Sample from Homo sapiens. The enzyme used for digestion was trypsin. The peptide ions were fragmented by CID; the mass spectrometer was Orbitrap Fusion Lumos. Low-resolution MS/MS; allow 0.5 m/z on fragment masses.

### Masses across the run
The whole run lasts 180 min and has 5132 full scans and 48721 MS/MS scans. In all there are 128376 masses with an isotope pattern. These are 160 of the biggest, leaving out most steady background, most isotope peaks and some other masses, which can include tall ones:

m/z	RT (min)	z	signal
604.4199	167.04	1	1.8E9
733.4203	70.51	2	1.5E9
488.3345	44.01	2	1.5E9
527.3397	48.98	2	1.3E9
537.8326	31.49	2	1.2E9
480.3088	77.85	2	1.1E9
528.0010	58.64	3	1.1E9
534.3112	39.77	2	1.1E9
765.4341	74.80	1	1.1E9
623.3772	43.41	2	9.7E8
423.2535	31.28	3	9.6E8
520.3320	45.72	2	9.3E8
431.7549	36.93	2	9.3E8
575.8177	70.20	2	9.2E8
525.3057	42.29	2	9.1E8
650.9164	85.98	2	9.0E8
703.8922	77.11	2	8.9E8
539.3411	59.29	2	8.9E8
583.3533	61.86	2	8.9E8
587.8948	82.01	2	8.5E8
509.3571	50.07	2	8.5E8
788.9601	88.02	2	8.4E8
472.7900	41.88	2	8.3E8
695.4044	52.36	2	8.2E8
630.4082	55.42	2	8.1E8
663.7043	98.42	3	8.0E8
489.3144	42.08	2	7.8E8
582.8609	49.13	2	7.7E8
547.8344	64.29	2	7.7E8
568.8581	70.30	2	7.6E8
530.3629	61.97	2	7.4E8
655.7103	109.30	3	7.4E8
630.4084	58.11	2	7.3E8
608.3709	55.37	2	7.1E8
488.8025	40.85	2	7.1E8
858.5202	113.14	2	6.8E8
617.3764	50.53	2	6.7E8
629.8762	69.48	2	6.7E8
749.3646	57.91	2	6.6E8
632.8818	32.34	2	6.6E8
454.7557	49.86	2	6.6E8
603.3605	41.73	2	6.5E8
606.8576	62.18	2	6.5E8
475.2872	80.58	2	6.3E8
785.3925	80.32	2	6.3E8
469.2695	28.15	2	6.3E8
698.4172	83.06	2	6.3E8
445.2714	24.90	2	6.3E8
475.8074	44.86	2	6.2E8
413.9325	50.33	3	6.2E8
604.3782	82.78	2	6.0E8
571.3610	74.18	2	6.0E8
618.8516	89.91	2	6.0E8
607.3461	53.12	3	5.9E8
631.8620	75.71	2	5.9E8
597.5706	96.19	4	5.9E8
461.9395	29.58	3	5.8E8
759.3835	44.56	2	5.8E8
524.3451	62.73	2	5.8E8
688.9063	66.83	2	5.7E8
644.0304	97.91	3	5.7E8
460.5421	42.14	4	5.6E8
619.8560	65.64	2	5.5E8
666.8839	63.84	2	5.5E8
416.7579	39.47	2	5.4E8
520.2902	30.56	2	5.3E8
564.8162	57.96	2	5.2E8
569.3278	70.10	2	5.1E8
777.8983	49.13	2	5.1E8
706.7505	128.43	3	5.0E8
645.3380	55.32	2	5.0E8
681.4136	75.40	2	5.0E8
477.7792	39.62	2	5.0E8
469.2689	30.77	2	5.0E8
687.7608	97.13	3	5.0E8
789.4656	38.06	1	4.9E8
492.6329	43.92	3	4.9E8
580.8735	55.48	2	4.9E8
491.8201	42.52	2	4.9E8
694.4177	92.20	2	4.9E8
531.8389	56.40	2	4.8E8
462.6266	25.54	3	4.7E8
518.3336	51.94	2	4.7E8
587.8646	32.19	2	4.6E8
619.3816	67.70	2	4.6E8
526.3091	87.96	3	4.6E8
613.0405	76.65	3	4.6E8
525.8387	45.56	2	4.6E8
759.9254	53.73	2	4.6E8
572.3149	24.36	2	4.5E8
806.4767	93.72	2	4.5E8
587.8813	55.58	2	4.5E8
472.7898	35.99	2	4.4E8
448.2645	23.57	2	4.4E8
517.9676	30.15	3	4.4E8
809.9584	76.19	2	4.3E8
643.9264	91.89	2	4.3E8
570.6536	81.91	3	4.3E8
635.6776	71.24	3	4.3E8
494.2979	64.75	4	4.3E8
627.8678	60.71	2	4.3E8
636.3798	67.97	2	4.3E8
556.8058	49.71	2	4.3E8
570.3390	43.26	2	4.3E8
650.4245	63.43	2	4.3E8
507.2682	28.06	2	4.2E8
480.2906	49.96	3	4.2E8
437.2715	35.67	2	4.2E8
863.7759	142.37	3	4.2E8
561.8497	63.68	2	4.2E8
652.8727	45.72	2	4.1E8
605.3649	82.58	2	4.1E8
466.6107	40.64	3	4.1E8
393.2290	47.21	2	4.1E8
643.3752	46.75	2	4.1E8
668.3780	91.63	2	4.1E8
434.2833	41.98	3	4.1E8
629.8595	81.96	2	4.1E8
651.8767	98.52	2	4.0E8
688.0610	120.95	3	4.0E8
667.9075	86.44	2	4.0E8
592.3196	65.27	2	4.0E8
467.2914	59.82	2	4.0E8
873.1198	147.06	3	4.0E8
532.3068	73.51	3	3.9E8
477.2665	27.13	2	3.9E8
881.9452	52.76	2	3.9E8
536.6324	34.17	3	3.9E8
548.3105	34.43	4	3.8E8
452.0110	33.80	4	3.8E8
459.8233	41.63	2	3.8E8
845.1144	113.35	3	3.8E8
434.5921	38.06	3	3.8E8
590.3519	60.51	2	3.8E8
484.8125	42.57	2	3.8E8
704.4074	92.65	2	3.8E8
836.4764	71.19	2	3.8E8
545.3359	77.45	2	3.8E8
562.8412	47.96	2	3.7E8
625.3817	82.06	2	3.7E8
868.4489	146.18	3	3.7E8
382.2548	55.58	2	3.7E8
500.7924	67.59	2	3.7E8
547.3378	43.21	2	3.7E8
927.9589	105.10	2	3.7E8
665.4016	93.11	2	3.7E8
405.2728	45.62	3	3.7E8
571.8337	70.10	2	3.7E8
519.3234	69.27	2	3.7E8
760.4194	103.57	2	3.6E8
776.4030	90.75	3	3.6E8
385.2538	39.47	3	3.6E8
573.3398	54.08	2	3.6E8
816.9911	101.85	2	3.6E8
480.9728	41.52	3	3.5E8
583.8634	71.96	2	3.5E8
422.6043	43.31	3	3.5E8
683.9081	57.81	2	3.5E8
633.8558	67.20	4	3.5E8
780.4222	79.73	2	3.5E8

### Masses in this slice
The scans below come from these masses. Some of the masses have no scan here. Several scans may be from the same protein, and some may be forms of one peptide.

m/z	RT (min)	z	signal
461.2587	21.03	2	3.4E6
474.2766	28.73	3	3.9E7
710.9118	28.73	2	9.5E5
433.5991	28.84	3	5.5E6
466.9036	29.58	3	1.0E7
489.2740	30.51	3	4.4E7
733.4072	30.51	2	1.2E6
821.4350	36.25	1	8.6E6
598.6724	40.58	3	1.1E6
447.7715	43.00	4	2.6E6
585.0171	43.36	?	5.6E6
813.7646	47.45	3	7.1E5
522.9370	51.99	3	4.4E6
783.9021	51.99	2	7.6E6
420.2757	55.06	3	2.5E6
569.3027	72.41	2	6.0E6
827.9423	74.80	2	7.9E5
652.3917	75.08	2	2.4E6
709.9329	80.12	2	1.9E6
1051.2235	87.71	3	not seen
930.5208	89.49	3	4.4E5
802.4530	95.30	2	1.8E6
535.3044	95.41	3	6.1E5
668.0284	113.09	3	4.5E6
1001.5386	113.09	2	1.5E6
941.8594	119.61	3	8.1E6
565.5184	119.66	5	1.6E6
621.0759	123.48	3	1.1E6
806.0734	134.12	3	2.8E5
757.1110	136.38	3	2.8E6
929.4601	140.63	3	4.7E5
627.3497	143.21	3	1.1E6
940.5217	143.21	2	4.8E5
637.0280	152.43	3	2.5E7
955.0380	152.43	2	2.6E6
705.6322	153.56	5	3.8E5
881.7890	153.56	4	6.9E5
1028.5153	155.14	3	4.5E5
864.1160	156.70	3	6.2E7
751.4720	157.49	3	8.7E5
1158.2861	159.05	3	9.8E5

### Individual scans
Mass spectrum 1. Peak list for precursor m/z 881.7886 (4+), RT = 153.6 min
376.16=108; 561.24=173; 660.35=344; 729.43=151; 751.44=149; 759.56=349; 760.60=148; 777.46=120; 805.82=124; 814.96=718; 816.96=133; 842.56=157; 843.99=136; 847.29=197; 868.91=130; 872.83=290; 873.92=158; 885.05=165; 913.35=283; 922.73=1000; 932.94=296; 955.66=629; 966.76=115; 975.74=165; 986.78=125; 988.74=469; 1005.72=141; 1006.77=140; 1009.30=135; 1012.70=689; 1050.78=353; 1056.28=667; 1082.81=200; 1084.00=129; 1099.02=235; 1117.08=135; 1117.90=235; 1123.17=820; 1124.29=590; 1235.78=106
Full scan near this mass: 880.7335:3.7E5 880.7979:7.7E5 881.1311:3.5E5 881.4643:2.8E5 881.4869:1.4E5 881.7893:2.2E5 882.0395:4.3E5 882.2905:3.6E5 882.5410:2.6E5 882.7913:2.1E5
Possible identities:
1) [TMT6plex]-EQLELFQNIRPLFINK[TMT6plex]PLIVVANK[TMT6plex], 0.99
Fragment ions: [(376.16, "y1"), (561.24, "y3"), (660.35, "y4"), (729.43, "b4"), (759.56, "y5"), (760.60, "y5 13C"), (814.96, "b16^3"), (842.56, "b5"), (847.29, "b12-18^2 or b17^3"), (872.83, "y6"), (873.92, "y6 13C"), (885.05, "b18^3"), (922.73, "b19^3"), (932.94, "y20^3"), (975.74, "y21^3"), (988.74, "b21^3"), (1012.70, "y14^2"), (1050.78, "b23^3"), (1056.28, "y23^3"), (1082.81, "y8"), (1084.00, "y8 13C")]

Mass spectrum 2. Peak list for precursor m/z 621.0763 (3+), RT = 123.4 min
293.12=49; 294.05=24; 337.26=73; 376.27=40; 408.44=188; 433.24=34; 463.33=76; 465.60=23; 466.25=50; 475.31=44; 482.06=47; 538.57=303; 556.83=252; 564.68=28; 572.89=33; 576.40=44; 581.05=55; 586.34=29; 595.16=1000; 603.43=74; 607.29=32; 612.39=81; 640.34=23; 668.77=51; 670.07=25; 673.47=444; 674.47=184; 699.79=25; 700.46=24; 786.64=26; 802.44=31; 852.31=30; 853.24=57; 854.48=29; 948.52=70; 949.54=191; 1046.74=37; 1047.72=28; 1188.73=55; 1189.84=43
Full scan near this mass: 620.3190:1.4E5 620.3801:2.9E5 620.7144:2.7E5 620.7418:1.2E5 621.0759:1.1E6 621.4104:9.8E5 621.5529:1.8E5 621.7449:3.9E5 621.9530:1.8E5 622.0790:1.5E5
Possible identities:
1) [TMT6plex]-K[TMT6plex]LDFLIPLSK[TMT6plex], 0.99
Fragment ions: [(337.26, "y4^2"), (376.27, "y1"), (408.44, "b3^2"), (463.33, "y2"), (538.57, "b5^2"), (576.40, "y3"), (595.16, "b6^2"), (673.47, "y4"), (674.47, "y4 13C"), (786.64, "y5"), (1046.74, "y7"), (1047.72, "y7 13C"), (1188.73, "b6"), (1189.84, "b6 13C")]

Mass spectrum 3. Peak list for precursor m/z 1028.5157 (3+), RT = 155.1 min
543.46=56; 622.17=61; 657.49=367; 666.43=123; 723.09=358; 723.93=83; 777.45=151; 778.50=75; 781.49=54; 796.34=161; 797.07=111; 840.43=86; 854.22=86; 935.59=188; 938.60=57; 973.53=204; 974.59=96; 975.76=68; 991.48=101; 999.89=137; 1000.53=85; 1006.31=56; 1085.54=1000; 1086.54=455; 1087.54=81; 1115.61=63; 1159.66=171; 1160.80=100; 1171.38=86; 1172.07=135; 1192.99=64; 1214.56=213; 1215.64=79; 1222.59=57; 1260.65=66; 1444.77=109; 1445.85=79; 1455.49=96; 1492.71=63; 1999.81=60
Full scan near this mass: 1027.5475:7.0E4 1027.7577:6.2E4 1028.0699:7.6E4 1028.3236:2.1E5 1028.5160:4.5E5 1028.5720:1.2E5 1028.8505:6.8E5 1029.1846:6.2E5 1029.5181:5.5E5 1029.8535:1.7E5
Possible identities:
1) [TMT6plex]-AAGYANPVWTALFDYEPSGQDELALR, 0.90
Fragment ions: [(543.46, "y10^2"), (657.49, "b11-18^2"), (666.43, "b11^2"), (723.09, "b12^2"), (777.45, "b6"), (778.50, "b6 13C"), (796.34, "b13^2"), (854.22, "b14^2"), (935.59, "b15^2"), (973.53, "b8"), (974.59, "b8 13C"), (991.48, "b16-18^2 or b16-17^2"), (999.89, "b16^2"), (1085.54, "y10"), (1086.54, "y10 13C"), (1159.66, "b9"), (1160.80, "b9 13C"), (1214.56, "y11"), (1215.64, "y11 13C"), (1260.65, "b10"), (1444.77, "b12"), (1445.85, "b12 13C"), (1455.49, "b25^2"), (1492.71, "y13")]

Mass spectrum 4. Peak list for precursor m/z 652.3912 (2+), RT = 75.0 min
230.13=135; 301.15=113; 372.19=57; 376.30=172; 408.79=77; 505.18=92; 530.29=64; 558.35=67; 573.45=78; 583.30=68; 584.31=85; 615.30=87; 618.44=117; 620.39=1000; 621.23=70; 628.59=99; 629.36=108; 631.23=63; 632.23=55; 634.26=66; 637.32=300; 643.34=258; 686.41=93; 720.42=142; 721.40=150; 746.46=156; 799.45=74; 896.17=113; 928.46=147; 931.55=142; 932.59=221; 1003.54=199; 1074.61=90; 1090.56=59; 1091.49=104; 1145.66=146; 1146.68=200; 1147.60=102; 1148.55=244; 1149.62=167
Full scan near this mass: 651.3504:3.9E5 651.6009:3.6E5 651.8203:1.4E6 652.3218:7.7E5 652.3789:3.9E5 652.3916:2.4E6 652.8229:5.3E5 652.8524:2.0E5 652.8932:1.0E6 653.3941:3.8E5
Possible identities:
1) [TMT6plex]-AAWGALEK[TMT6plex], 0.99
Fragment ions: [(301.15, "b1"), (372.19, "b2"), (376.30, "y1"), (505.18, "y2"), (530.29, "a3"), (558.35, "b3"), (615.30, "b4"), (618.44, "y3"), (643.34, "prec-18^2"), (686.41, "b5"), (746.46, "y5"), (799.45, "b6"), (928.46, "b7"), (932.59, "y6"), (1003.54, "y7")]

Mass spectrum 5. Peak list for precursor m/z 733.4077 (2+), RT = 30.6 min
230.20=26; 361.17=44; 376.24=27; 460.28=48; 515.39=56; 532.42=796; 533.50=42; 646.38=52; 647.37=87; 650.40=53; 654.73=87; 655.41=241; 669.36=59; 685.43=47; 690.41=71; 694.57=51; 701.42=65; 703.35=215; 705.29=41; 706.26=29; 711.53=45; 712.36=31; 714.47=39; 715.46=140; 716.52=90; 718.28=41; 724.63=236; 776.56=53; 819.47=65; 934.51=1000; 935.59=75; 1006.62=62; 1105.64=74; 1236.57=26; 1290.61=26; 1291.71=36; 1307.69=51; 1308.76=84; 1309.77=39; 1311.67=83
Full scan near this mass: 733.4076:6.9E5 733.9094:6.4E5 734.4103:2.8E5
Possible identities:
1) [TMT6plex]-M[Oxidation]LAEEDK[TMT6plex]R, 0.95
Fragment ions: [(515.39, "y2-17"), (532.42, "y2"), (646.38, "b7^2"), (647.37, "y3"), (690.41, "b4"), (724.63, "prec-18^2"), (776.56, "y4"), (819.47, "b5"), (934.51, "b6"), (935.59, "b6 13C"), (1291.71, "b7")]

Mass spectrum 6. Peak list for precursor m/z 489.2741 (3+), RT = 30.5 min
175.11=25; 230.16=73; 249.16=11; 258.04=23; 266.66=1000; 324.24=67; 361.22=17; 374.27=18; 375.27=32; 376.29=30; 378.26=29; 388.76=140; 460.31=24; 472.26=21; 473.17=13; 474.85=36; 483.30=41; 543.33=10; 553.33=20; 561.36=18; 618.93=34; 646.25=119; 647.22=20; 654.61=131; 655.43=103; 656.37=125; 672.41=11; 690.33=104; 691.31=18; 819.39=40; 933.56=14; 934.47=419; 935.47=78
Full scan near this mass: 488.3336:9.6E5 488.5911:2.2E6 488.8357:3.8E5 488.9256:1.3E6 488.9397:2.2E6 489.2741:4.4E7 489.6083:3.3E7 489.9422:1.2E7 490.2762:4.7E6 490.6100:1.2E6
The same neutral mass as scan 5, in a different charge state and at about the same time. Recurring here: scan 5's b4, b5, b6 and b7^2.
Possible identities:
1) [TMT6plex]-M[Oxidation]LAEEDK[TMT6plex]R, 0.98
Fragment ions: [(175.11, "y1"), (266.66, "y2^2"), (324.24, "y3^2"), (388.76, "y4^2"), (472.26, "b2-18"), (483.30, "prec-18^3"), (561.36, "b3"), (646.25, "b7^2"), (690.33, "b4"), (691.31, "b4 13C"), (819.39, "b5"), (934.47, "b6"), (935.47, "b6 13C")]

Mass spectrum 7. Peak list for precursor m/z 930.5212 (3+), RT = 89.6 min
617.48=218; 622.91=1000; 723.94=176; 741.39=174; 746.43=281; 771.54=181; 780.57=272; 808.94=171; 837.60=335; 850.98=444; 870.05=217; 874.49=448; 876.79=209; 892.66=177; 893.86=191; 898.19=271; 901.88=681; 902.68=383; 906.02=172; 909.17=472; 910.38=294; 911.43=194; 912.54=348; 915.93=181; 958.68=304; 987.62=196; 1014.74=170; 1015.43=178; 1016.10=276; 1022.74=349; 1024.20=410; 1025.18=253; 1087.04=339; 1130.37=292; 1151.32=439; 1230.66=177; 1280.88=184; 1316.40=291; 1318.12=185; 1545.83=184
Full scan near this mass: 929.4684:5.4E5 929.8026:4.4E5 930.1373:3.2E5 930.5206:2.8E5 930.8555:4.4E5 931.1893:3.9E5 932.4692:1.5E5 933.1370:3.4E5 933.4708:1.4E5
Possible identities:
1) [TMT6plex]-EEGVK[TMT6plex]QDTTLNELQEQLK[TMT6plex], 0.99
Fragment ions: [(617.48, "y3"), (622.91, "b7^2"), (723.94, "b9^2"), (746.43, "y4"), (771.54, "b10-18^2"), (780.57, "b10^2"), (837.60, "b11^2"), (874.49, "y5"), (901.88, "b12^2"), (958.68, "b13^2"), (987.62, "y6"), (1022.74, "b14^2"), (1087.04, "b15^2"), (1151.32, "b16^2"), (1230.66, "y8"), (1545.83, "y11")]

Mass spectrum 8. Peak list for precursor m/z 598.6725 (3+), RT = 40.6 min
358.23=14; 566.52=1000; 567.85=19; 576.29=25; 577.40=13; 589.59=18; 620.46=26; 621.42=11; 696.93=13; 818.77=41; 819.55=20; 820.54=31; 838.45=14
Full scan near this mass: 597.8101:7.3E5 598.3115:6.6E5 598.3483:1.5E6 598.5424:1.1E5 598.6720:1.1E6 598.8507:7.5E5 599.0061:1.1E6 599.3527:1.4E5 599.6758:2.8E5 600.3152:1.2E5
Possible identities:
1) [TMT6plex]-GDAEEMAQK[TMT6plex]K[TMT6plex], 0.60
Fragment ions: nothing assigned

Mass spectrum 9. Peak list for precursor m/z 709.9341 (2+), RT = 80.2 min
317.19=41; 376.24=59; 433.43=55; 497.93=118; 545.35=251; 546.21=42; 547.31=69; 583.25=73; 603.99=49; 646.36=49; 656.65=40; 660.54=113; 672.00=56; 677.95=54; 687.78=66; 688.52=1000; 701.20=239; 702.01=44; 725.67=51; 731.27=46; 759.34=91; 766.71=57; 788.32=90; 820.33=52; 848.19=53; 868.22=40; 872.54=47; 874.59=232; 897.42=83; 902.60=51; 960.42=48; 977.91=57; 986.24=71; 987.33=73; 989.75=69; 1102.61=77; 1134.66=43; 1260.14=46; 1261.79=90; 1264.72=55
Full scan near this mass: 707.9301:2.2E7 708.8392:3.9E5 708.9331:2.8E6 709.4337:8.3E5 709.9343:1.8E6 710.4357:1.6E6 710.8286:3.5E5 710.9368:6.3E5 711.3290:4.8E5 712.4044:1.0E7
Possible identities:
1) [TMT6plex]-SIDTIINGK[TMT6plex], 0.99
Fragment ions: [(317.19, "b1"), (376.24, "y1"), (433.43, "y2"), (545.35, "b3"), (546.21, "b3 13C"), (547.31, "y3"), (646.36, "b4"), (660.54, "y4"), (701.20, "prec-18^2"), (759.34, "b5"), (872.54, "b6"), (874.59, "y6"), (989.75, "y7"), (1102.61, "y8")]

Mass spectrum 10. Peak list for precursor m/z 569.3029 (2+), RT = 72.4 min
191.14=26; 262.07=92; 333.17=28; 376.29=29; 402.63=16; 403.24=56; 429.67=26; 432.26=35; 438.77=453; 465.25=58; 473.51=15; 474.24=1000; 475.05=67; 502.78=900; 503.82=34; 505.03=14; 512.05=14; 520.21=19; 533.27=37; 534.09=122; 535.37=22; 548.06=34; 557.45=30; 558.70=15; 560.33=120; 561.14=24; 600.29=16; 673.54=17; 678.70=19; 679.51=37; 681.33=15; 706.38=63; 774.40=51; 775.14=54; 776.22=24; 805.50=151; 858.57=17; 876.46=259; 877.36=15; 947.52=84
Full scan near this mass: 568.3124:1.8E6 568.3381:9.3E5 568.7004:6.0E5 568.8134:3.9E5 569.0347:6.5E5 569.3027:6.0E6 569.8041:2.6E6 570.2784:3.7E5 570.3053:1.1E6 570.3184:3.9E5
Possible identities:
1) [TMT6plex]-YLAEVAAGD, 0.99
Fragment ions: [(191.14, "y2"), (262.07, "y3"), (333.17, "y4"), (432.26, "y5"), (560.33, "prec-18^2"), (706.38, "b4"), (805.50, "b5"), (876.46, "b6"), (877.36, "b6 13C"), (947.52, "b7")]

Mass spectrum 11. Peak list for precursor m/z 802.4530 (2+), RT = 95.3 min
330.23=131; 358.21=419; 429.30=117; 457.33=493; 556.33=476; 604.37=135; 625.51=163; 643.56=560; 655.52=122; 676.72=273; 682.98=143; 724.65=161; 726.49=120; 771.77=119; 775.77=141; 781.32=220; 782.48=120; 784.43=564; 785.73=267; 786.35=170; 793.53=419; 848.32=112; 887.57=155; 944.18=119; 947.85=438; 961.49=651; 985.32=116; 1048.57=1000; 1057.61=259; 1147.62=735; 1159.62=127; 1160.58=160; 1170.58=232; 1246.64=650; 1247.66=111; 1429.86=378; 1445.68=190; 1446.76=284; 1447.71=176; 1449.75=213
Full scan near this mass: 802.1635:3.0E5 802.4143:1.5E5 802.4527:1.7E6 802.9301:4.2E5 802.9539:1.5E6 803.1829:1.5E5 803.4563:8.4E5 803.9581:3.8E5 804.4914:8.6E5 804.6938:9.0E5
Possible identities:
1) [TMT6plex]-QVVSPFLGISGDR, 0.99
Fragment ions: [(330.23, "a1"), (358.21, "b1"), (429.30, "a2"), (457.33, "b2"), (556.33, "b3"), (604.37, "y6"), (625.51, "b4-18"), (643.56, "b4"), (793.53, "prec-18^2"), (887.57, "b6"), (961.49, "y9"), (1048.57, "y10"), (1057.61, "b8"), (1147.62, "y11"), (1170.58, "b9"), (1246.64, "y12"), (1247.66, "y12 13C"), (1429.86, "b12")]

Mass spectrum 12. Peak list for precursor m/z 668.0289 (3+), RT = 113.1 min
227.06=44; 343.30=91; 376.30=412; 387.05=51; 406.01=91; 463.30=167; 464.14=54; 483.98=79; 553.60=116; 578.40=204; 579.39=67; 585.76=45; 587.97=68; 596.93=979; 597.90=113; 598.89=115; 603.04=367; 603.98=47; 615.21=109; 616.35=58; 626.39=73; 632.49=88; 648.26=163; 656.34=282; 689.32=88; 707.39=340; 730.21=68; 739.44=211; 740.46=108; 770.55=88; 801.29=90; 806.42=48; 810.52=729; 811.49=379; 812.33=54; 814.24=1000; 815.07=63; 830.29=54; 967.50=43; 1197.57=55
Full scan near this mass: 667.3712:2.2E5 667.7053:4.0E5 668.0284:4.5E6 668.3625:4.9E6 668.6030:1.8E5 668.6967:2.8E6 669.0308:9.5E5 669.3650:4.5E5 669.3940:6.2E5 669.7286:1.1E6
Possible identities:
1) [TMT6plex]-IPWIAPEC[Carbamidomethyl]VEDSK[TMT6plex], 0.99
Fragment ions: [(343.30, "b1"), (376.30, "y1"), (406.01, "b5^2"), (463.30, "y2"), (464.14, "y2 13C"), (483.98, "y6^2"), (578.40, "y3"), (579.39, "y3 13C"), (587.97, "y8-18^2"), (596.93, "y8^2"), (598.89, "b8^2"), (626.39, "b3"), (632.49, "y9^2"), (648.26, "b9^2"), (689.32, "y10^2 or y4-18"), (707.39, "y4"), (739.44, "b4"), (740.46, "b4 13C"), (770.55, "b11^2"), (806.42, "y5"), (810.52, "b5"), (811.49, "b5 13C"), (814.24, "b12^2"), (830.29, "y12^2")]

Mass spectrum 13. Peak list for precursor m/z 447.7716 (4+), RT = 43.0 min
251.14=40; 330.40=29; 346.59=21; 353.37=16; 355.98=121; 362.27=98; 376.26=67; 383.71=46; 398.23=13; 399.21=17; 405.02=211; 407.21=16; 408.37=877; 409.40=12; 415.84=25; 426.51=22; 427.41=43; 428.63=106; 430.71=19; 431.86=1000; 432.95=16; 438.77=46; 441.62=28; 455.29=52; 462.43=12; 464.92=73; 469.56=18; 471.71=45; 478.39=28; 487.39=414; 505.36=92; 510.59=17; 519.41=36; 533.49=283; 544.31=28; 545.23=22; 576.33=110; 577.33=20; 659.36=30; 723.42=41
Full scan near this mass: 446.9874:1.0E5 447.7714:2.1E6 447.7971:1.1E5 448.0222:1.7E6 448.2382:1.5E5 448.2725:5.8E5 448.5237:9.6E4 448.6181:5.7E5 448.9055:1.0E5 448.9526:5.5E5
Possible identities:
1) [TMT6plex]-IK[TMT6plex]DLHM[Oxidation]AEK[TMT6plex], 0.99
Fragment ions: [(355.98, "b5^3"), (362.27, "y4^2"), (376.26, "y1"), (405.02, "b6^3"), (408.37, "b3^2"), (428.63, "b7^3"), (464.92, "b4^2"), (487.39, "y6^2"), (505.36, "y2"), (533.49, "b5^2"), (576.33, "y3"), (577.33, "y3 13C")]

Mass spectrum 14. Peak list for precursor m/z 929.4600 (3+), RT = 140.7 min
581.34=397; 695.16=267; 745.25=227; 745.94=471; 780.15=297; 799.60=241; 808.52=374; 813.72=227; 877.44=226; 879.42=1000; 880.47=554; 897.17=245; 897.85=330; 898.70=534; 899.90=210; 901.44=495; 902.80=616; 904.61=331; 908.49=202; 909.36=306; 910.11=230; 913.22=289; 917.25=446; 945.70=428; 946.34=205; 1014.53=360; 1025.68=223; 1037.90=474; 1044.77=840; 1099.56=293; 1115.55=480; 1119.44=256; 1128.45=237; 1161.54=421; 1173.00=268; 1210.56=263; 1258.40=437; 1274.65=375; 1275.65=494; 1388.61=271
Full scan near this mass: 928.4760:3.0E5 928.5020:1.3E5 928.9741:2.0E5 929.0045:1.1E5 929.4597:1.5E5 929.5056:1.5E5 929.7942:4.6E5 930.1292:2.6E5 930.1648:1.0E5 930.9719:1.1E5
Possible identities: unidentified

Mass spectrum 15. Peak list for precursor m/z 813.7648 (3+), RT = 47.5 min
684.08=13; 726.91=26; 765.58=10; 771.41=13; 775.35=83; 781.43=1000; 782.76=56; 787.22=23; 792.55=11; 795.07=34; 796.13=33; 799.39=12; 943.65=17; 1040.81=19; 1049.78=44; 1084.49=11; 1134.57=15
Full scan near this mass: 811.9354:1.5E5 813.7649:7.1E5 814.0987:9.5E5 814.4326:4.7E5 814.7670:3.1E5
Possible identities: unknown

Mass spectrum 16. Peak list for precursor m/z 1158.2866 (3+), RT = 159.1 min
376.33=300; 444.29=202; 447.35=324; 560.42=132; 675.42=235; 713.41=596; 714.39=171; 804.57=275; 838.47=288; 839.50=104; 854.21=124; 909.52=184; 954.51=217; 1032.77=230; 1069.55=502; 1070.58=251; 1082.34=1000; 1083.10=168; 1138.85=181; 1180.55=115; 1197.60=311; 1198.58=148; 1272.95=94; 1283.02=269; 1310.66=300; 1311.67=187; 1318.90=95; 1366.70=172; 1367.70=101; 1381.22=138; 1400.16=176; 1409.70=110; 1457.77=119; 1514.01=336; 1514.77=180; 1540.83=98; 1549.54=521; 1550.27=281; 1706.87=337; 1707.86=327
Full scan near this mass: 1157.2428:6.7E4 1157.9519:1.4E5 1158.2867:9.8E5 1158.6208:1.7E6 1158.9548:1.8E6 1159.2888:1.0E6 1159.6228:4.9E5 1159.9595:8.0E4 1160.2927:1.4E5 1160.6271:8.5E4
Possible identities:
1) [TMT6plex]-TLPGDPGSPTDVQLVTQQVIQC[Carbamidomethyl]AYDIAK[TMT6plex], 0.99
Fragment ions: [(376.33, "y1"), (444.29, "b2"), (447.35, "y2"), (560.42, "y3"), (675.42, "y4"), (713.41, "b5"), (714.39, "b5 13C"), (804.57, "b14^2"), (838.47, "y5"), (854.21, "b15^2"), (909.52, "y6"), (954.51, "b8"), (1032.77, "b18^2"), (1069.55, "y7"), (1070.58, "y7 13C"), (1082.34, "b19^2"), (1138.85, "b20^2"), (1180.55, "y8-17"), (1197.60, "y8"), (1198.58, "y8 13C"), (1283.02, "b22^2"), (1310.66, "y9"), (1311.67, "y9 13C"), (1366.70, "b12"), (1367.70, "b12 13C"), (1381.22, "y23^2"), (1400.16, "b24^2"), (1409.70, "y10"), (1514.01, "b26^2"), (1549.54, "b27^2"), (1706.87, "b15"), (1707.86, "b15 13C")]

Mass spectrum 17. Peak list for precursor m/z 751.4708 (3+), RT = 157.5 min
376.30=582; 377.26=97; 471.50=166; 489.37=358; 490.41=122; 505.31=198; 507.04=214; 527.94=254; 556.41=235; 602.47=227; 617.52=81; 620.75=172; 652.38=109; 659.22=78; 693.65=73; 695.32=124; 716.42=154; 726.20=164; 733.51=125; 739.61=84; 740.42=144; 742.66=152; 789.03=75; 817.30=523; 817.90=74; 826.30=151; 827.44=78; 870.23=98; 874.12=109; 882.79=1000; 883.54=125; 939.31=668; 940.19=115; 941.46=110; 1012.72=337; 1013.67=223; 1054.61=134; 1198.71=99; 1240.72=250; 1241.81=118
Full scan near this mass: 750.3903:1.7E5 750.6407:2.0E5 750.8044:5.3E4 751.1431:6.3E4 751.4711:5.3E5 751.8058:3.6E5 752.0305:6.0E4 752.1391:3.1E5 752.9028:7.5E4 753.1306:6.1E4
Possible identities:
1) [TMT6plex]-VAVLGASGGIGQ[Deamidated]PLSLLLK[TMT6plex], 0.90
Fragment ions: [(376.30, "y1"), (377.26, "y1 13C"), (489.37, "y2"), (490.41, "y2 13C"), (507.04, "y7^2"), (527.94, "b10^2"), (556.41, "b11^2"), (602.47, "y3"), (620.75, "b12^2"), (726.20, "b14^2"), (740.42, "b6"), (817.30, "b16-18^2"), (826.30, "b16^2"), (882.79, "b17^2"), (939.31, "b18^2"), (941.46, "b9"), (1012.72, "y7"), (1013.67, "y7 13C"), (1054.61, "b10"), (1198.71, "y9"), (1240.72, "b12"), (1241.81, "b12 13C")]

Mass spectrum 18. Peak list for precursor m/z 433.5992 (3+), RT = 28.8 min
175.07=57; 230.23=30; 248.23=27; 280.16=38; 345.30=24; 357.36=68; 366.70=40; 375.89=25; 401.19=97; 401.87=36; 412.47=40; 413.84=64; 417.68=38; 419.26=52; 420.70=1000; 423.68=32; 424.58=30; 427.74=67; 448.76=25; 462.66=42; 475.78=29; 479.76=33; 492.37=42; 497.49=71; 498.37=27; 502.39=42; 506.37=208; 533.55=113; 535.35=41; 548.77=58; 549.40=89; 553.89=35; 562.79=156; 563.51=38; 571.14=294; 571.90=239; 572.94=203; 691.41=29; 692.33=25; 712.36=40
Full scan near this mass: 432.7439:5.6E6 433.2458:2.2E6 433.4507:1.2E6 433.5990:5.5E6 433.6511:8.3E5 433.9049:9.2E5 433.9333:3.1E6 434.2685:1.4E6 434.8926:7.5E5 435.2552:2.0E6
Possible identities:
1) [TMT6plex]-K[TMT6plex]YSSSLR, 0.85
Fragment ions: [(175.07, "y1"), (506.37, "b5^2"), (549.40, "y5"), (562.79, "b6^2"), (712.36, "y6")]

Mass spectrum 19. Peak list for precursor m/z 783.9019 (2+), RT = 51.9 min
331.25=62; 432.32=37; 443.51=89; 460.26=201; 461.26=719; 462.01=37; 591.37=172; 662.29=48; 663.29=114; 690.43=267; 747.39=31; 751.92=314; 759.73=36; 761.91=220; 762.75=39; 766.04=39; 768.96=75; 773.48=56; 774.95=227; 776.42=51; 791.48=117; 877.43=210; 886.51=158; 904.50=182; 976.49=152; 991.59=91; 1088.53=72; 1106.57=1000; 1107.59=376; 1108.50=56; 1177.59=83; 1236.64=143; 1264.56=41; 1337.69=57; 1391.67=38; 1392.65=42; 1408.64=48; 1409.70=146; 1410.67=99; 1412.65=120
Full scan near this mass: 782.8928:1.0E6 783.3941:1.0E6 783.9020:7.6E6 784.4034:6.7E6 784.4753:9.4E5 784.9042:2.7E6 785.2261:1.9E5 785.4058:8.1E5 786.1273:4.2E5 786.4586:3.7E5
Possible identities:
1) [TMT6plex]-TEMVTISDASQR, 0.99
Fragment ions: [(331.25, "b1"), (432.32, "a2"), (460.26, "b2"), (461.26, "y4"), (591.37, "b3"), (662.29, "a4"), (663.29, "y6"), (690.43, "b4"), (773.48, "b5-18"), (774.95, "prec-18^2"), (776.42, "y7"), (791.48, "b5"), (877.43, "y8"), (886.51, "b6-18"), (904.50, "b6"), (976.49, "y9"), (991.59, "b7"), (1088.53, "b8-18"), (1106.57, "b8"), (1107.59, "y10"), (1108.50, "y10 13C"), (1177.59, "b9"), (1236.64, "y11"), (1264.56, "b10"), (1392.65, "b11")]

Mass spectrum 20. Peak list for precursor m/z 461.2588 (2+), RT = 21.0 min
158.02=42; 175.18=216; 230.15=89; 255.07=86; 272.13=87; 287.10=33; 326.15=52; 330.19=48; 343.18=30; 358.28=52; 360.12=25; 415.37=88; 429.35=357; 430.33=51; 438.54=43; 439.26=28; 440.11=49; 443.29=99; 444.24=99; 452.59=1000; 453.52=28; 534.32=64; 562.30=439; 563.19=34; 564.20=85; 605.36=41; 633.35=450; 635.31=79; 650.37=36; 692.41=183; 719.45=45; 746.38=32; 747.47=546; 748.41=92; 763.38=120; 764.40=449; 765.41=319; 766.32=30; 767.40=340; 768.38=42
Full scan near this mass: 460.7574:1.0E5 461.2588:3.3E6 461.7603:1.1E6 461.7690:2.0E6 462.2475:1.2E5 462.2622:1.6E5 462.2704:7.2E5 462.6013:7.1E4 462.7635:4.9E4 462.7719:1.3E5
Possible identities:
1) [TMT6plex]-GAGFANR, 0.99
Fragment ions: [(158.02, "y1-17"), (175.18, "y1"), (272.13, "y2-17"), (287.10, "b1"), (330.19, "a2"), (343.18, "y3-17"), (358.28, "b2"), (360.12, "y3"), (415.37, "b3"), (452.59, "prec-18^2"), (534.32, "a4"), (562.30, "b4"), (563.19, "b4 13C"), (564.20, "y5"), (605.36, "a5"), (633.35, "b5"), (635.31, "y6"), (719.45, "a6"), (747.47, "b6"), (748.41, "b6 13C")]

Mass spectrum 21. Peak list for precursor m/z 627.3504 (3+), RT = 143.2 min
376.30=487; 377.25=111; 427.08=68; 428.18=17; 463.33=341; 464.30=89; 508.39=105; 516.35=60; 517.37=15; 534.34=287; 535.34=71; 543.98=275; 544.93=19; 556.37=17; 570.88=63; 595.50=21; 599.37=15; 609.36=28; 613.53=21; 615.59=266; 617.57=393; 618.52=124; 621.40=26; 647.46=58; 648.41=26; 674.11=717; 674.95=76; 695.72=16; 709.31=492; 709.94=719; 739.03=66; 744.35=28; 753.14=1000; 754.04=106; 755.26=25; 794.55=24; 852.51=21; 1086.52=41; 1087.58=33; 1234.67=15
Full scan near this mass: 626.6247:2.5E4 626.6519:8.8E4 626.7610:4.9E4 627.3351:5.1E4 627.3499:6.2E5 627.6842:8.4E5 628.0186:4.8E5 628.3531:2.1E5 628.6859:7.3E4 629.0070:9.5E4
Possible identities:
1) [TMT6plex]-TYNPFYAFLASK[TMT6plex], 0.99
Fragment ions: [(376.30, "y1"), (377.25, "y1 13C"), (463.33, "y2"), (464.30, "y2 13C"), (508.39, "b6^2"), (516.35, "y3-18"), (534.34, "y3"), (535.34, "y3 13C"), (543.98, "b7^2"), (617.57, "b8^2"), (621.40, "prec-18^3"), (647.46, "y4"), (648.41, "y4 13C"), (674.11, "b9^2"), (709.31, "b10^2"), (753.14, "b11^2"), (794.55, "y5"), (852.51, "b5"), (1086.52, "b7"), (1087.58, "b7 13C")]

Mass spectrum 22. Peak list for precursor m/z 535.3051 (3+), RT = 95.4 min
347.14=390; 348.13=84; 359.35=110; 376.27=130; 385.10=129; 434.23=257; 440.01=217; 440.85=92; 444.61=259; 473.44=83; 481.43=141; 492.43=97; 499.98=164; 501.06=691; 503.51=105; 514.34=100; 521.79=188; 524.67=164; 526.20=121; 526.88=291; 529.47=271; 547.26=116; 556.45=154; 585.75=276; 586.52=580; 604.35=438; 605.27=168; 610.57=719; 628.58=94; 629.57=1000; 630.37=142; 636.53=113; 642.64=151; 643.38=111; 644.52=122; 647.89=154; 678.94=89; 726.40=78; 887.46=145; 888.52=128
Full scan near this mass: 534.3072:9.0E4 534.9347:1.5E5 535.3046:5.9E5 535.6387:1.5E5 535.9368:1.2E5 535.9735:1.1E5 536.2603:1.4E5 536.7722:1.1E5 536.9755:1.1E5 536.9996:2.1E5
Same neutral mass as scan 11, at another charge and at about the same time. The peaks in common include that scan's b3, b4, b6 and y6.
Possible identities:
1) [TMT6plex]-QVVSPFLGISGDR, 0.99
Fragment ions: [(347.14, "y3"), (359.35, "y7^2"), (434.23, "y4"), (444.61, "b6^2"), (481.43, "y9^2"), (501.06, "b7^2"), (524.67, "y10^2"), (547.26, "y5"), (556.45, "b3"), (604.35, "y6"), (605.27, "y6 13C"), (629.57, "b10^2"), (643.38, "b4"), (887.46, "b6")]

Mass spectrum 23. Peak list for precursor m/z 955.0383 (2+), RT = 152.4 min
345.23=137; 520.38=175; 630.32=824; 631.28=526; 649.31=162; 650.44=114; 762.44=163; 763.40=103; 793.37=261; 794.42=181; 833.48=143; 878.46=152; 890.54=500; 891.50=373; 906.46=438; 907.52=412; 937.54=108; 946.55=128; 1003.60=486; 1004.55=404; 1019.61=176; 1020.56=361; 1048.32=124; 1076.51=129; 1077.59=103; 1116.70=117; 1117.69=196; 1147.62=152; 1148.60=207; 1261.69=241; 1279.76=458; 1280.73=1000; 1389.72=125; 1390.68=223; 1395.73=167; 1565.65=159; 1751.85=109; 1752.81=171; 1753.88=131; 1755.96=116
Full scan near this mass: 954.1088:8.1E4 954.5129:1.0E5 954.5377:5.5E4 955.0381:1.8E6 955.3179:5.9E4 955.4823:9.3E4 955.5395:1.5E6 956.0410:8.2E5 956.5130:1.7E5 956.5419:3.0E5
Possible identities:
1) [TMT6plex]-DGLDYILGALESGK[TMT6plex], 0.99
Fragment ions: [(345.23, "b1"), (520.38, "y3"), (630.32, "b4"), (649.31, "y4"), (762.44, "y5"), (763.40, "y5 13C"), (793.37, "b5"), (833.48, "y6"), (878.46, "a6"), (890.54, "y7"), (906.46, "b6"), (1003.60, "y8"), (1019.61, "b7"), (1076.51, "b8"), (1077.59, "b8 13C"), (1116.70, "y9"), (1147.62, "b9"), (1261.69, "y10-18"), (1279.76, "y10"), (1389.72, "b11")]

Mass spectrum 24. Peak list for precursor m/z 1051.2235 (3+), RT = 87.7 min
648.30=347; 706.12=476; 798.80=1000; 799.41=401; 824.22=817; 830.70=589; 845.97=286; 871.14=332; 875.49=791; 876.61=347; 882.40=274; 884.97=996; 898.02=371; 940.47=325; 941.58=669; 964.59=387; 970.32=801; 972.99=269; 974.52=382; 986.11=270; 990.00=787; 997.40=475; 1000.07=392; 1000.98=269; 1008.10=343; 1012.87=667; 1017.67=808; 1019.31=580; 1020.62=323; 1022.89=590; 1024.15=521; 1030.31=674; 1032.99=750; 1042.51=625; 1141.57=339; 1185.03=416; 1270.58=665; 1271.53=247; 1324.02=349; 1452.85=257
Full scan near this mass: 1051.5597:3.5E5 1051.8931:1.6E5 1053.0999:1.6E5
Possible identities:
1) [TMT6plex]-SSQPK[TMT6plex]PVIDADTALGTDDVYDEK[TMT6plex], 0.99
Fragment ions: [(706.12, "b9^2"), (798.80, "b11^2"), (882.40, "y5"), (884.97, "b13^2"), (941.58, "b14^2"), (970.32, "b15^2"), (997.40, "y6"), (1020.62, "b16^2"), (1185.03, "b19^2"), (1270.58, "y9"), (1271.53, "y9 13C"), (1324.02, "b21^2")]

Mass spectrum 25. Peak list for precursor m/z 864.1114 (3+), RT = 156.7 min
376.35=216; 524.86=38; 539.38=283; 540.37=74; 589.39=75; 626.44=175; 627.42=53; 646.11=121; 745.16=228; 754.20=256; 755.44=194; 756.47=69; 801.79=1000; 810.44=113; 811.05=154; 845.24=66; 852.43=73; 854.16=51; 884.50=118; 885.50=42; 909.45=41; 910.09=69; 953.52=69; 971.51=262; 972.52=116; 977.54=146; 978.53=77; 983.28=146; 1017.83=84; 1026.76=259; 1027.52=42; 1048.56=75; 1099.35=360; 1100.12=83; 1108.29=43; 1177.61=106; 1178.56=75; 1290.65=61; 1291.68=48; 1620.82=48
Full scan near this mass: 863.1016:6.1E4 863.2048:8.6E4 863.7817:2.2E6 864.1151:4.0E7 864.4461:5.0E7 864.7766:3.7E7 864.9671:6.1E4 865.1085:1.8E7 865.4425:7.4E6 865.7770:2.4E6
Possible identities:
1) [TMT6plex]-TAFDEAIAELDTLSEESYK[TMT6plex], 0.99
Fragment ions: [(376.35, "y1"), (524.86, "b8^2"), (539.38, "y2"), (540.37, "y2 13C"), (589.39, "b9^2"), (626.44, "y3"), (627.42, "y3 13C"), (646.11, "b10^2"), (745.16, "b12-18^2"), (754.20, "b12^2"), (755.44, "y4"), (756.47, "y4 13C"), (801.79, "b13-18^2"), (810.44, "b13^2"), (854.16, "b14^2"), (884.50, "y5"), (885.50, "y5 13C"), (909.45, "b15-18^2"), (953.52, "y6-18"), (971.51, "y6"), (972.52, "y6 13C"), (977.54, "b7"), (978.53, "b7 13C"), (983.28, "b16^2"), (1026.76, "b17^2"), (1048.56, "b8"), (1099.35, "b18-18^2"), (1108.29, "b18^2"), (1177.61, "b9"), (1178.56, "b9 13C"), (1290.65, "b10"), (1291.68, "b10 13C")]

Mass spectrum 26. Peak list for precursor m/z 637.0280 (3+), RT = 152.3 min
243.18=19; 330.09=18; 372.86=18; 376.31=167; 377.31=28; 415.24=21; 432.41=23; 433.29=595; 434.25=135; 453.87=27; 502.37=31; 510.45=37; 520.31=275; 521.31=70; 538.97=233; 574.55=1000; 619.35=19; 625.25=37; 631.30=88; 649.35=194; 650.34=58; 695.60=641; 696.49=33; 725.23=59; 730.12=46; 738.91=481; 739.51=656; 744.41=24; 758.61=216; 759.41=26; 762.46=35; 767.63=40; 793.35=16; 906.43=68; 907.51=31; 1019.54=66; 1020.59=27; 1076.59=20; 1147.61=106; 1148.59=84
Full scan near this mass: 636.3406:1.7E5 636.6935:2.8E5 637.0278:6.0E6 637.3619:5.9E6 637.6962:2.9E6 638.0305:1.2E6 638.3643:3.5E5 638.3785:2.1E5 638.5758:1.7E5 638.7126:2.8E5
Same neutral mass as scan 23, in a different charge state and at about the same time. The peaks in common include that scan's b5, b6, b7, b8, b9, y3, y4 and y5.
Possible identities:
1) [TMT6plex]-DGLDYILGALESGK[TMT6plex], 0.99
Fragment ions: [(376.31, "y1"), (377.31, "y1 13C"), (415.24, "y2-18"), (433.29, "y2"), (434.25, "y2 13C"), (510.45, "b7^2"), (520.31, "y3"), (521.31, "y3 13C"), (538.97, "b8^2"), (574.55, "b9^2"), (649.35, "y4"), (650.34, "y4 13C"), (695.60, "b11^2"), (730.12, "b12-18^2"), (738.91, "b12^2"), (744.41, "y5-18"), (758.61, "b13-18^2"), (762.46, "y5"), (767.63, "b13^2"), (793.35, "b5"), (906.43, "b6"), (907.51, "b6 13C"), (1019.54, "b7"), (1020.59, "b7 13C"), (1076.59, "b8"), (1147.61, "b9"), (1148.59, "b9 13C")]

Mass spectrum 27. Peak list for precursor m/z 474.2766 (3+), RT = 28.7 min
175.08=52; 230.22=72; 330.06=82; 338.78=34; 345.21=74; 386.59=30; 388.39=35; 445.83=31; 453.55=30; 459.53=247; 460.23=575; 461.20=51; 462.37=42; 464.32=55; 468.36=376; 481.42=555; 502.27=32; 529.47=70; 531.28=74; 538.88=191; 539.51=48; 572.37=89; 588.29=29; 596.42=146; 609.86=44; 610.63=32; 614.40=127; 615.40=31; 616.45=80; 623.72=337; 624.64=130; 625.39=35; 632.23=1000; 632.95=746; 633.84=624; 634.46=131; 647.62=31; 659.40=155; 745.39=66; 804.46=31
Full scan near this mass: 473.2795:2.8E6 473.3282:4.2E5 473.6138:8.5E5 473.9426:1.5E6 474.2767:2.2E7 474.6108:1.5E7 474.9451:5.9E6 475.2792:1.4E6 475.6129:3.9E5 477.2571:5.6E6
Possible identities:
1) [TMT6plex]-DDATLSGK[TMT6plex]R, 0.99
Fragment ions: [(175.08, "y1"), (330.06, "y4-18^2 or y4-17^2"), (338.78, "y4^2"), (345.21, "b1"), (445.83, "y6^2"), (460.23, "b2"), (461.20, "b2 13C"), (468.36, "prec-18^3"), (481.42, "y7^2"), (531.28, "b3"), (538.88, "y8^2"), (572.37, "y3-17"), (623.72, "b8^2"), (632.23, "b4"), (659.40, "y4-17"), (745.39, "b5")]

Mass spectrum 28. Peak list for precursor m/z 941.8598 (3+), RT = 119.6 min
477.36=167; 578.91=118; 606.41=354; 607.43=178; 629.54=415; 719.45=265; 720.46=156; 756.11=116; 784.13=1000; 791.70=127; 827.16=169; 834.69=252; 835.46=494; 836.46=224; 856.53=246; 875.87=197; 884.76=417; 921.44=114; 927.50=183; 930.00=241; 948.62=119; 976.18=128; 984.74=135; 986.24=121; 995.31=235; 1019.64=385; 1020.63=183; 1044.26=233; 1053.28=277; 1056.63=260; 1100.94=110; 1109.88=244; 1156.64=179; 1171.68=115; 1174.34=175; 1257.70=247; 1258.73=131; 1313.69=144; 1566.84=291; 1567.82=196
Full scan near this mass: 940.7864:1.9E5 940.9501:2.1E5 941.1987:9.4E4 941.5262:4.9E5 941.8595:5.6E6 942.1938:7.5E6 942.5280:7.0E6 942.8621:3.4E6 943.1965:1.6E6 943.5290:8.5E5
Possible identities:
1) [TMT6plex]-LTLYDIAHTPGVAADLSHIETK[TMT6plex], 0.99
Fragment ions: [(477.36, "y2"), (578.91, "b8^2"), (606.41, "y3"), (607.43, "y3 13C"), (629.54, "b9^2"), (719.45, "y4"), (756.11, "b12^2"), (784.13, "y13^2"), (791.70, "b13^2"), (827.16, "b14^2"), (834.69, "y14^2"), (835.46, "b5"), (836.46, "b5 13C"), (856.53, "y5"), (884.76, "b15^2"), (930.00, "y16-17^2 or y16-18^2"), (948.62, "b6"), (984.74, "b17^2"), (986.24, "y17-18^2"), (995.31, "y17^2"), (1019.64, "b7"), (1020.63, "b7 13C"), (1044.26, "b18-18^2 or y18-17^2"), (1053.28, "b18^2"), (1056.63, "y7"), (1109.88, "b19^2"), (1156.64, "b8"), (1171.68, "y8"), (1174.34, "b20^2"), (1257.70, "b9"), (1258.73, "b9 13C"), (1313.69, "y10"), (1566.84, "y13"), (1567.82, "y13 13C")]

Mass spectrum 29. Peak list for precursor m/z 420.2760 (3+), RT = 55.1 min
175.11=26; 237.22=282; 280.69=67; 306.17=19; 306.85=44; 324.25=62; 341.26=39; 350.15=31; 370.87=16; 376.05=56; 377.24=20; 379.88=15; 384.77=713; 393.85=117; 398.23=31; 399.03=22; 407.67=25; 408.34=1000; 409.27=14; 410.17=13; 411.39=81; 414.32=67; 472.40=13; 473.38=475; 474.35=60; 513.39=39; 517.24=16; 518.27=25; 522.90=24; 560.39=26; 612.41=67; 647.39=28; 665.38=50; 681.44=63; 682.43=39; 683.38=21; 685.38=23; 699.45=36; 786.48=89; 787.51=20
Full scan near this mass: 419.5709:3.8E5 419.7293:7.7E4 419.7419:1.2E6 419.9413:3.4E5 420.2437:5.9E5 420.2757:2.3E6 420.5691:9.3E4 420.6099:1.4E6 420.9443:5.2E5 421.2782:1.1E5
Possible identities:
1) [TMT6plex]-AVIVSSPK[TMT6plex], 0.99
Fragment ions: [(237.22, "y2^2"), (280.69, "y3^2"), (306.85, "b4^2"), (324.25, "y4^2"), (341.26, "b5-18^2"), (384.77, "b6-18^2"), (393.85, "b6^2"), (473.38, "y2"), (474.35, "y2 13C"), (513.39, "b3"), (560.39, "y3"), (612.41, "b4"), (647.39, "y4"), (681.44, "b5-18"), (699.45, "b5"), (786.48, "b6"), (787.51, "b6 13C")]

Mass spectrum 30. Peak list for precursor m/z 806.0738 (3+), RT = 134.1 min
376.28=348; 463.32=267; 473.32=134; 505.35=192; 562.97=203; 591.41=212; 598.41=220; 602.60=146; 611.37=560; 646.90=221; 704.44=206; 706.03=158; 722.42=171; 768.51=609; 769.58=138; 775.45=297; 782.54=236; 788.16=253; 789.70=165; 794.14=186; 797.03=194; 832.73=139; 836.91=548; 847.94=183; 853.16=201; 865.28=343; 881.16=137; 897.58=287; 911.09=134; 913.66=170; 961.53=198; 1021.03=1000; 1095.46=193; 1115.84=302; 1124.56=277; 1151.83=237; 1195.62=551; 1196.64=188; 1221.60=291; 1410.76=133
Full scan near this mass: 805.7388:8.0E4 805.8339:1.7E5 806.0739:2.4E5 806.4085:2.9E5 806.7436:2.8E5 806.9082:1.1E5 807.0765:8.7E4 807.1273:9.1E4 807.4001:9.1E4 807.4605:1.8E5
Possible identities:
1) [TMT6plex]-DSPVFWYAPEC[Carbamidomethyl]LMQSK[TMT6plex], 0.99
Fragment ions: [(376.28, "y1"), (463.32, "y2"), (562.97, "y7^2 or b7^2"), (591.41, "y3"), (598.41, "b8^2"), (611.37, "y8^2"), (646.90, "y9^2 or b9^2"), (704.44, "y4-18"), (722.42, "y4"), (775.45, "b5"), (782.54, "b11-18^2"), (847.94, "b12^2"), (913.66, "b13^2"), (961.53, "b6"), (1021.03, "b15^2"), (1124.56, "y7 or b7"), (1195.62, "b8"), (1196.64, "b8 13C"), (1221.60, "y8")]

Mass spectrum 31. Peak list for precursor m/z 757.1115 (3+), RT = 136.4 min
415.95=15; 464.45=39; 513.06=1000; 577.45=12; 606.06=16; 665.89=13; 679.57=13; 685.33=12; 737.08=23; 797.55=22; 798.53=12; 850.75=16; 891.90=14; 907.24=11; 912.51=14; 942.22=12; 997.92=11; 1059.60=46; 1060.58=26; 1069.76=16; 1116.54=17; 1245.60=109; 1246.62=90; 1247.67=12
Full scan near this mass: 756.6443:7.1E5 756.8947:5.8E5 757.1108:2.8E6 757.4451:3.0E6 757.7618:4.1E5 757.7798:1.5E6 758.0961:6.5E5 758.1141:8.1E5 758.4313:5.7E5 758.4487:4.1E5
Possible identities:
1) [Acetyl]-STLLLNLDFGEPPPK[TMT6plex]K[TMT6plex], 0.99
Fragment ions: [(464.45, "y4^2"), (513.06, "y5^2"), (737.08, "y9^2"), (797.55, "b7"), (798.53, "b7 13C"), (912.51, "b8"), (1059.60, "b9"), (1060.58, "b9 13C"), (1245.60, "b11"), (1246.62, "b11 13C")]

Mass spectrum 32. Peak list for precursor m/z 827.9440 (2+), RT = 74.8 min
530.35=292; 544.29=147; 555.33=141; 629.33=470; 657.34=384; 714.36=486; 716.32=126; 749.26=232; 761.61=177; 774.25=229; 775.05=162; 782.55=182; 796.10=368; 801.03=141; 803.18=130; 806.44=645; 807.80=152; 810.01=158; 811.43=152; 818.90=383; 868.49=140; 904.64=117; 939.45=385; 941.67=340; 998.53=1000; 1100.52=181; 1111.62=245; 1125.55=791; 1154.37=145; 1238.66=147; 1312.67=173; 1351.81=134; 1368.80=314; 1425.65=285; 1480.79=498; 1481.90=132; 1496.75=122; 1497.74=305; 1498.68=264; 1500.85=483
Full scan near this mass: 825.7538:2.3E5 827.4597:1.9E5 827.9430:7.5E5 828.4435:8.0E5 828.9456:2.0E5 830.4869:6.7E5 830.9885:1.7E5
Possible identities:
1) [TMT6plex]-GPC[Carbamidomethyl]IGPGAGEILER, 0.99
Fragment ions: [(530.35, "y4"), (544.29, "b3"), (629.33, "a4"), (657.34, "b4"), (714.36, "b5"), (716.32, "y6"), (811.43, "b6"), (818.90, "prec-18^2"), (868.49, "b7"), (939.45, "b8"), (941.67, "y9"), (998.53, "y10"), (1111.62, "y11"), (1125.55, "b10"), (1238.66, "b11"), (1351.81, "b12"), (1368.80, "y13"), (1480.79, "b13"), (1481.90, "b13 13C")]

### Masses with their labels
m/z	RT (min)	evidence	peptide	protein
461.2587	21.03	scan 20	[TMT6plex]-GAGFANR	FBN2
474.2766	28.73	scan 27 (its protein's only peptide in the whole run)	[TMT6plex]-DDATLSGK[TMT6plex]R	PDAP1 (rests on one peptide)
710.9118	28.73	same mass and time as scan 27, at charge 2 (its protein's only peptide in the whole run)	[TMT6plex]-DDATLSGK[TMT6plex]R	PDAP1 (rests on one peptide)
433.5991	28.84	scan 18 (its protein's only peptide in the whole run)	[TMT6plex]-K[TMT6plex]YSSSLR	PHLDB2 (rests on one peptide)
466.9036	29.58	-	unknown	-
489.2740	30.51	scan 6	[TMT6plex]-M[Oxidation]LAEEDK[TMT6plex]R	GOLGA4
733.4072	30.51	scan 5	[TMT6plex]-M[Oxidation]LAEEDK[TMT6plex]R	GOLGA4
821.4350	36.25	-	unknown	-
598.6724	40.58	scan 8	[TMT6plex]-GDAEEMAQK[TMT6plex]K[TMT6plex] (uncertain)	EPB41L2, if the peptide is right
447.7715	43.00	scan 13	[TMT6plex]-IK[TMT6plex]DLHM[Oxidation]AEK[TMT6plex]	GOLGA4
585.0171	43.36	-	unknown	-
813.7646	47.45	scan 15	unknown	-
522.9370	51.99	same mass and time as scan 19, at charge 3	[TMT6plex]-TEMVTISDASQR	EPB41L2
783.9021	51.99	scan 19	[TMT6plex]-TEMVTISDASQR	EPB41L2
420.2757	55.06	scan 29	[TMT6plex]-AVIVSSPK[TMT6plex]	ZNF638
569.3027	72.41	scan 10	[TMT6plex]-YLAEVAAGD	YWHAZ
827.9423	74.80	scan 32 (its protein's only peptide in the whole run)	[TMT6plex]-GPC[Carbamidomethyl]IGPGAGEILER	ENKD1 (rests on one peptide)
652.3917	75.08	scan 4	[TMT6plex]-AAWGALEK[TMT6plex]	TDP1
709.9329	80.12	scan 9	[TMT6plex]-SIDTIINGK[TMT6plex]	GCLC
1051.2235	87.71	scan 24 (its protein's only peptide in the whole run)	[TMT6plex]-SSQPK[TMT6plex]PVIDADTALGTDDVYDEK[TMT6plex]	KCNQ5 (rests on one peptide)
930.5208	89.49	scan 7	[TMT6plex]-EEGVK[TMT6plex]QDTTLNELQEQLK[TMT6plex]	GOLGA4
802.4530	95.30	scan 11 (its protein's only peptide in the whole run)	[TMT6plex]-QVVSPFLGISGDR	PRR5L (rests on one peptide)
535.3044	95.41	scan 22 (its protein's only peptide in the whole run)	[TMT6plex]-QVVSPFLGISGDR	PRR5L (rests on one peptide)
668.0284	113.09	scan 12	[TMT6plex]-IPWIAPEC[Carbamidomethyl]VEDSK[TMT6plex]	JAK1
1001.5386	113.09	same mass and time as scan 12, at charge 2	[TMT6plex]-IPWIAPEC[Carbamidomethyl]VEDSK[TMT6plex]	JAK1
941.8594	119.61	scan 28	[TMT6plex]-LTLYDIAHTPGVAADLSHIETK[TMT6plex]	MDH2
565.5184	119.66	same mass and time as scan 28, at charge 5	[TMT6plex]-LTLYDIAHTPGVAADLSHIETK[TMT6plex]	MDH2
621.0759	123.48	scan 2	[TMT6plex]-K[TMT6plex]LDFLIPLSK[TMT6plex]	GCLC
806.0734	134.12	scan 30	[TMT6plex]-DSPVFWYAPEC[Carbamidomethyl]LMQSK[TMT6plex]	JAK1
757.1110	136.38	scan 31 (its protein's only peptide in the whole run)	[Acetyl]-STLLLNLDFGEPPPK[TMT6plex]K[TMT6plex]	ISG20L2 (rests on one peptide)
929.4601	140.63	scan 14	unknown	-
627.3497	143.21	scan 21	[TMT6plex]-TYNPFYAFLASK[TMT6plex]	NOM1
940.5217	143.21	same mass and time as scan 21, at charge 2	[TMT6plex]-TYNPFYAFLASK[TMT6plex]	NOM1
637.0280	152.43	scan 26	[TMT6plex]-DGLDYILGALESGK[TMT6plex]	NOM1
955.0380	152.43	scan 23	[TMT6plex]-DGLDYILGALESGK[TMT6plex]	NOM1
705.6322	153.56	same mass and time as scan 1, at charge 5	[TMT6plex]-EQLELFQNIRPLFINK[TMT6plex]PLIVVANK[TMT6plex]	GTPBP4
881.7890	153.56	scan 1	[TMT6plex]-EQLELFQNIRPLFINK[TMT6plex]PLIVVANK[TMT6plex]	GTPBP4
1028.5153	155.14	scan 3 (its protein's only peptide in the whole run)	[TMT6plex]-AAGYANPVWTALFDYEPSGQDELALR	MAP3K11 (rests on one peptide)
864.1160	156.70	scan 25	[TMT6plex]-TAFDEAIAELDTLSEESYK[TMT6plex]	YWHAZ
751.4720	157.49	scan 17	[TMT6plex]-VAVLGASGGIGQ[Deamidated]PLSLLLK[TMT6plex]	MDH2
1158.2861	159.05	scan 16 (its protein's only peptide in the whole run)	[TMT6plex]-TLPGDPGSPTDVQLVTQQVIQC[Carbamidomethyl]AYDIAK[TMT6plex]	GIT2 (rests on one peptide)

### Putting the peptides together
- Scans 2 and 9: 2 peptides of Glutamate--cysteine ligase catalytic subunit (GCLC, P48506). These scans cover residues 456-465 and 519-527 of its 637 residues.
- Scans 5, 6, 7 and 13: 3 peptides of Golgin subfamily A member 4 (GOLGA4, Q13439). These scans cover residues 333-341, 1099-1116 and 1162-1169 of its 2230 residues.
- Scans 10 and 25: 2 peptides of 14-3-3 protein zeta/delta (YWHAZ, P63104). These scans cover residues 128-136 and 194-212 of its 245 residues.
- Scans 12 and 30: 2 peptides of Tyrosine-protein kinase JAK1 (JAK1, P23458). These scans cover residues 756-768 and 1042-1057 of its 1154 residues.
- Scans 17 and 28: 2 peptides of Malate dehydrogenase, mitochondrial (MDH2, P40926). These scans cover residues 27-45 and 53-74 of its 338 residues.
- Scans 21, 23 and 26: 2 peptides of Nucleolar MIF4G domain-containing protein 1 (NOM1, Q5C9Z4). These scans cover residues 214-227 and 702-713 of its 860 residues.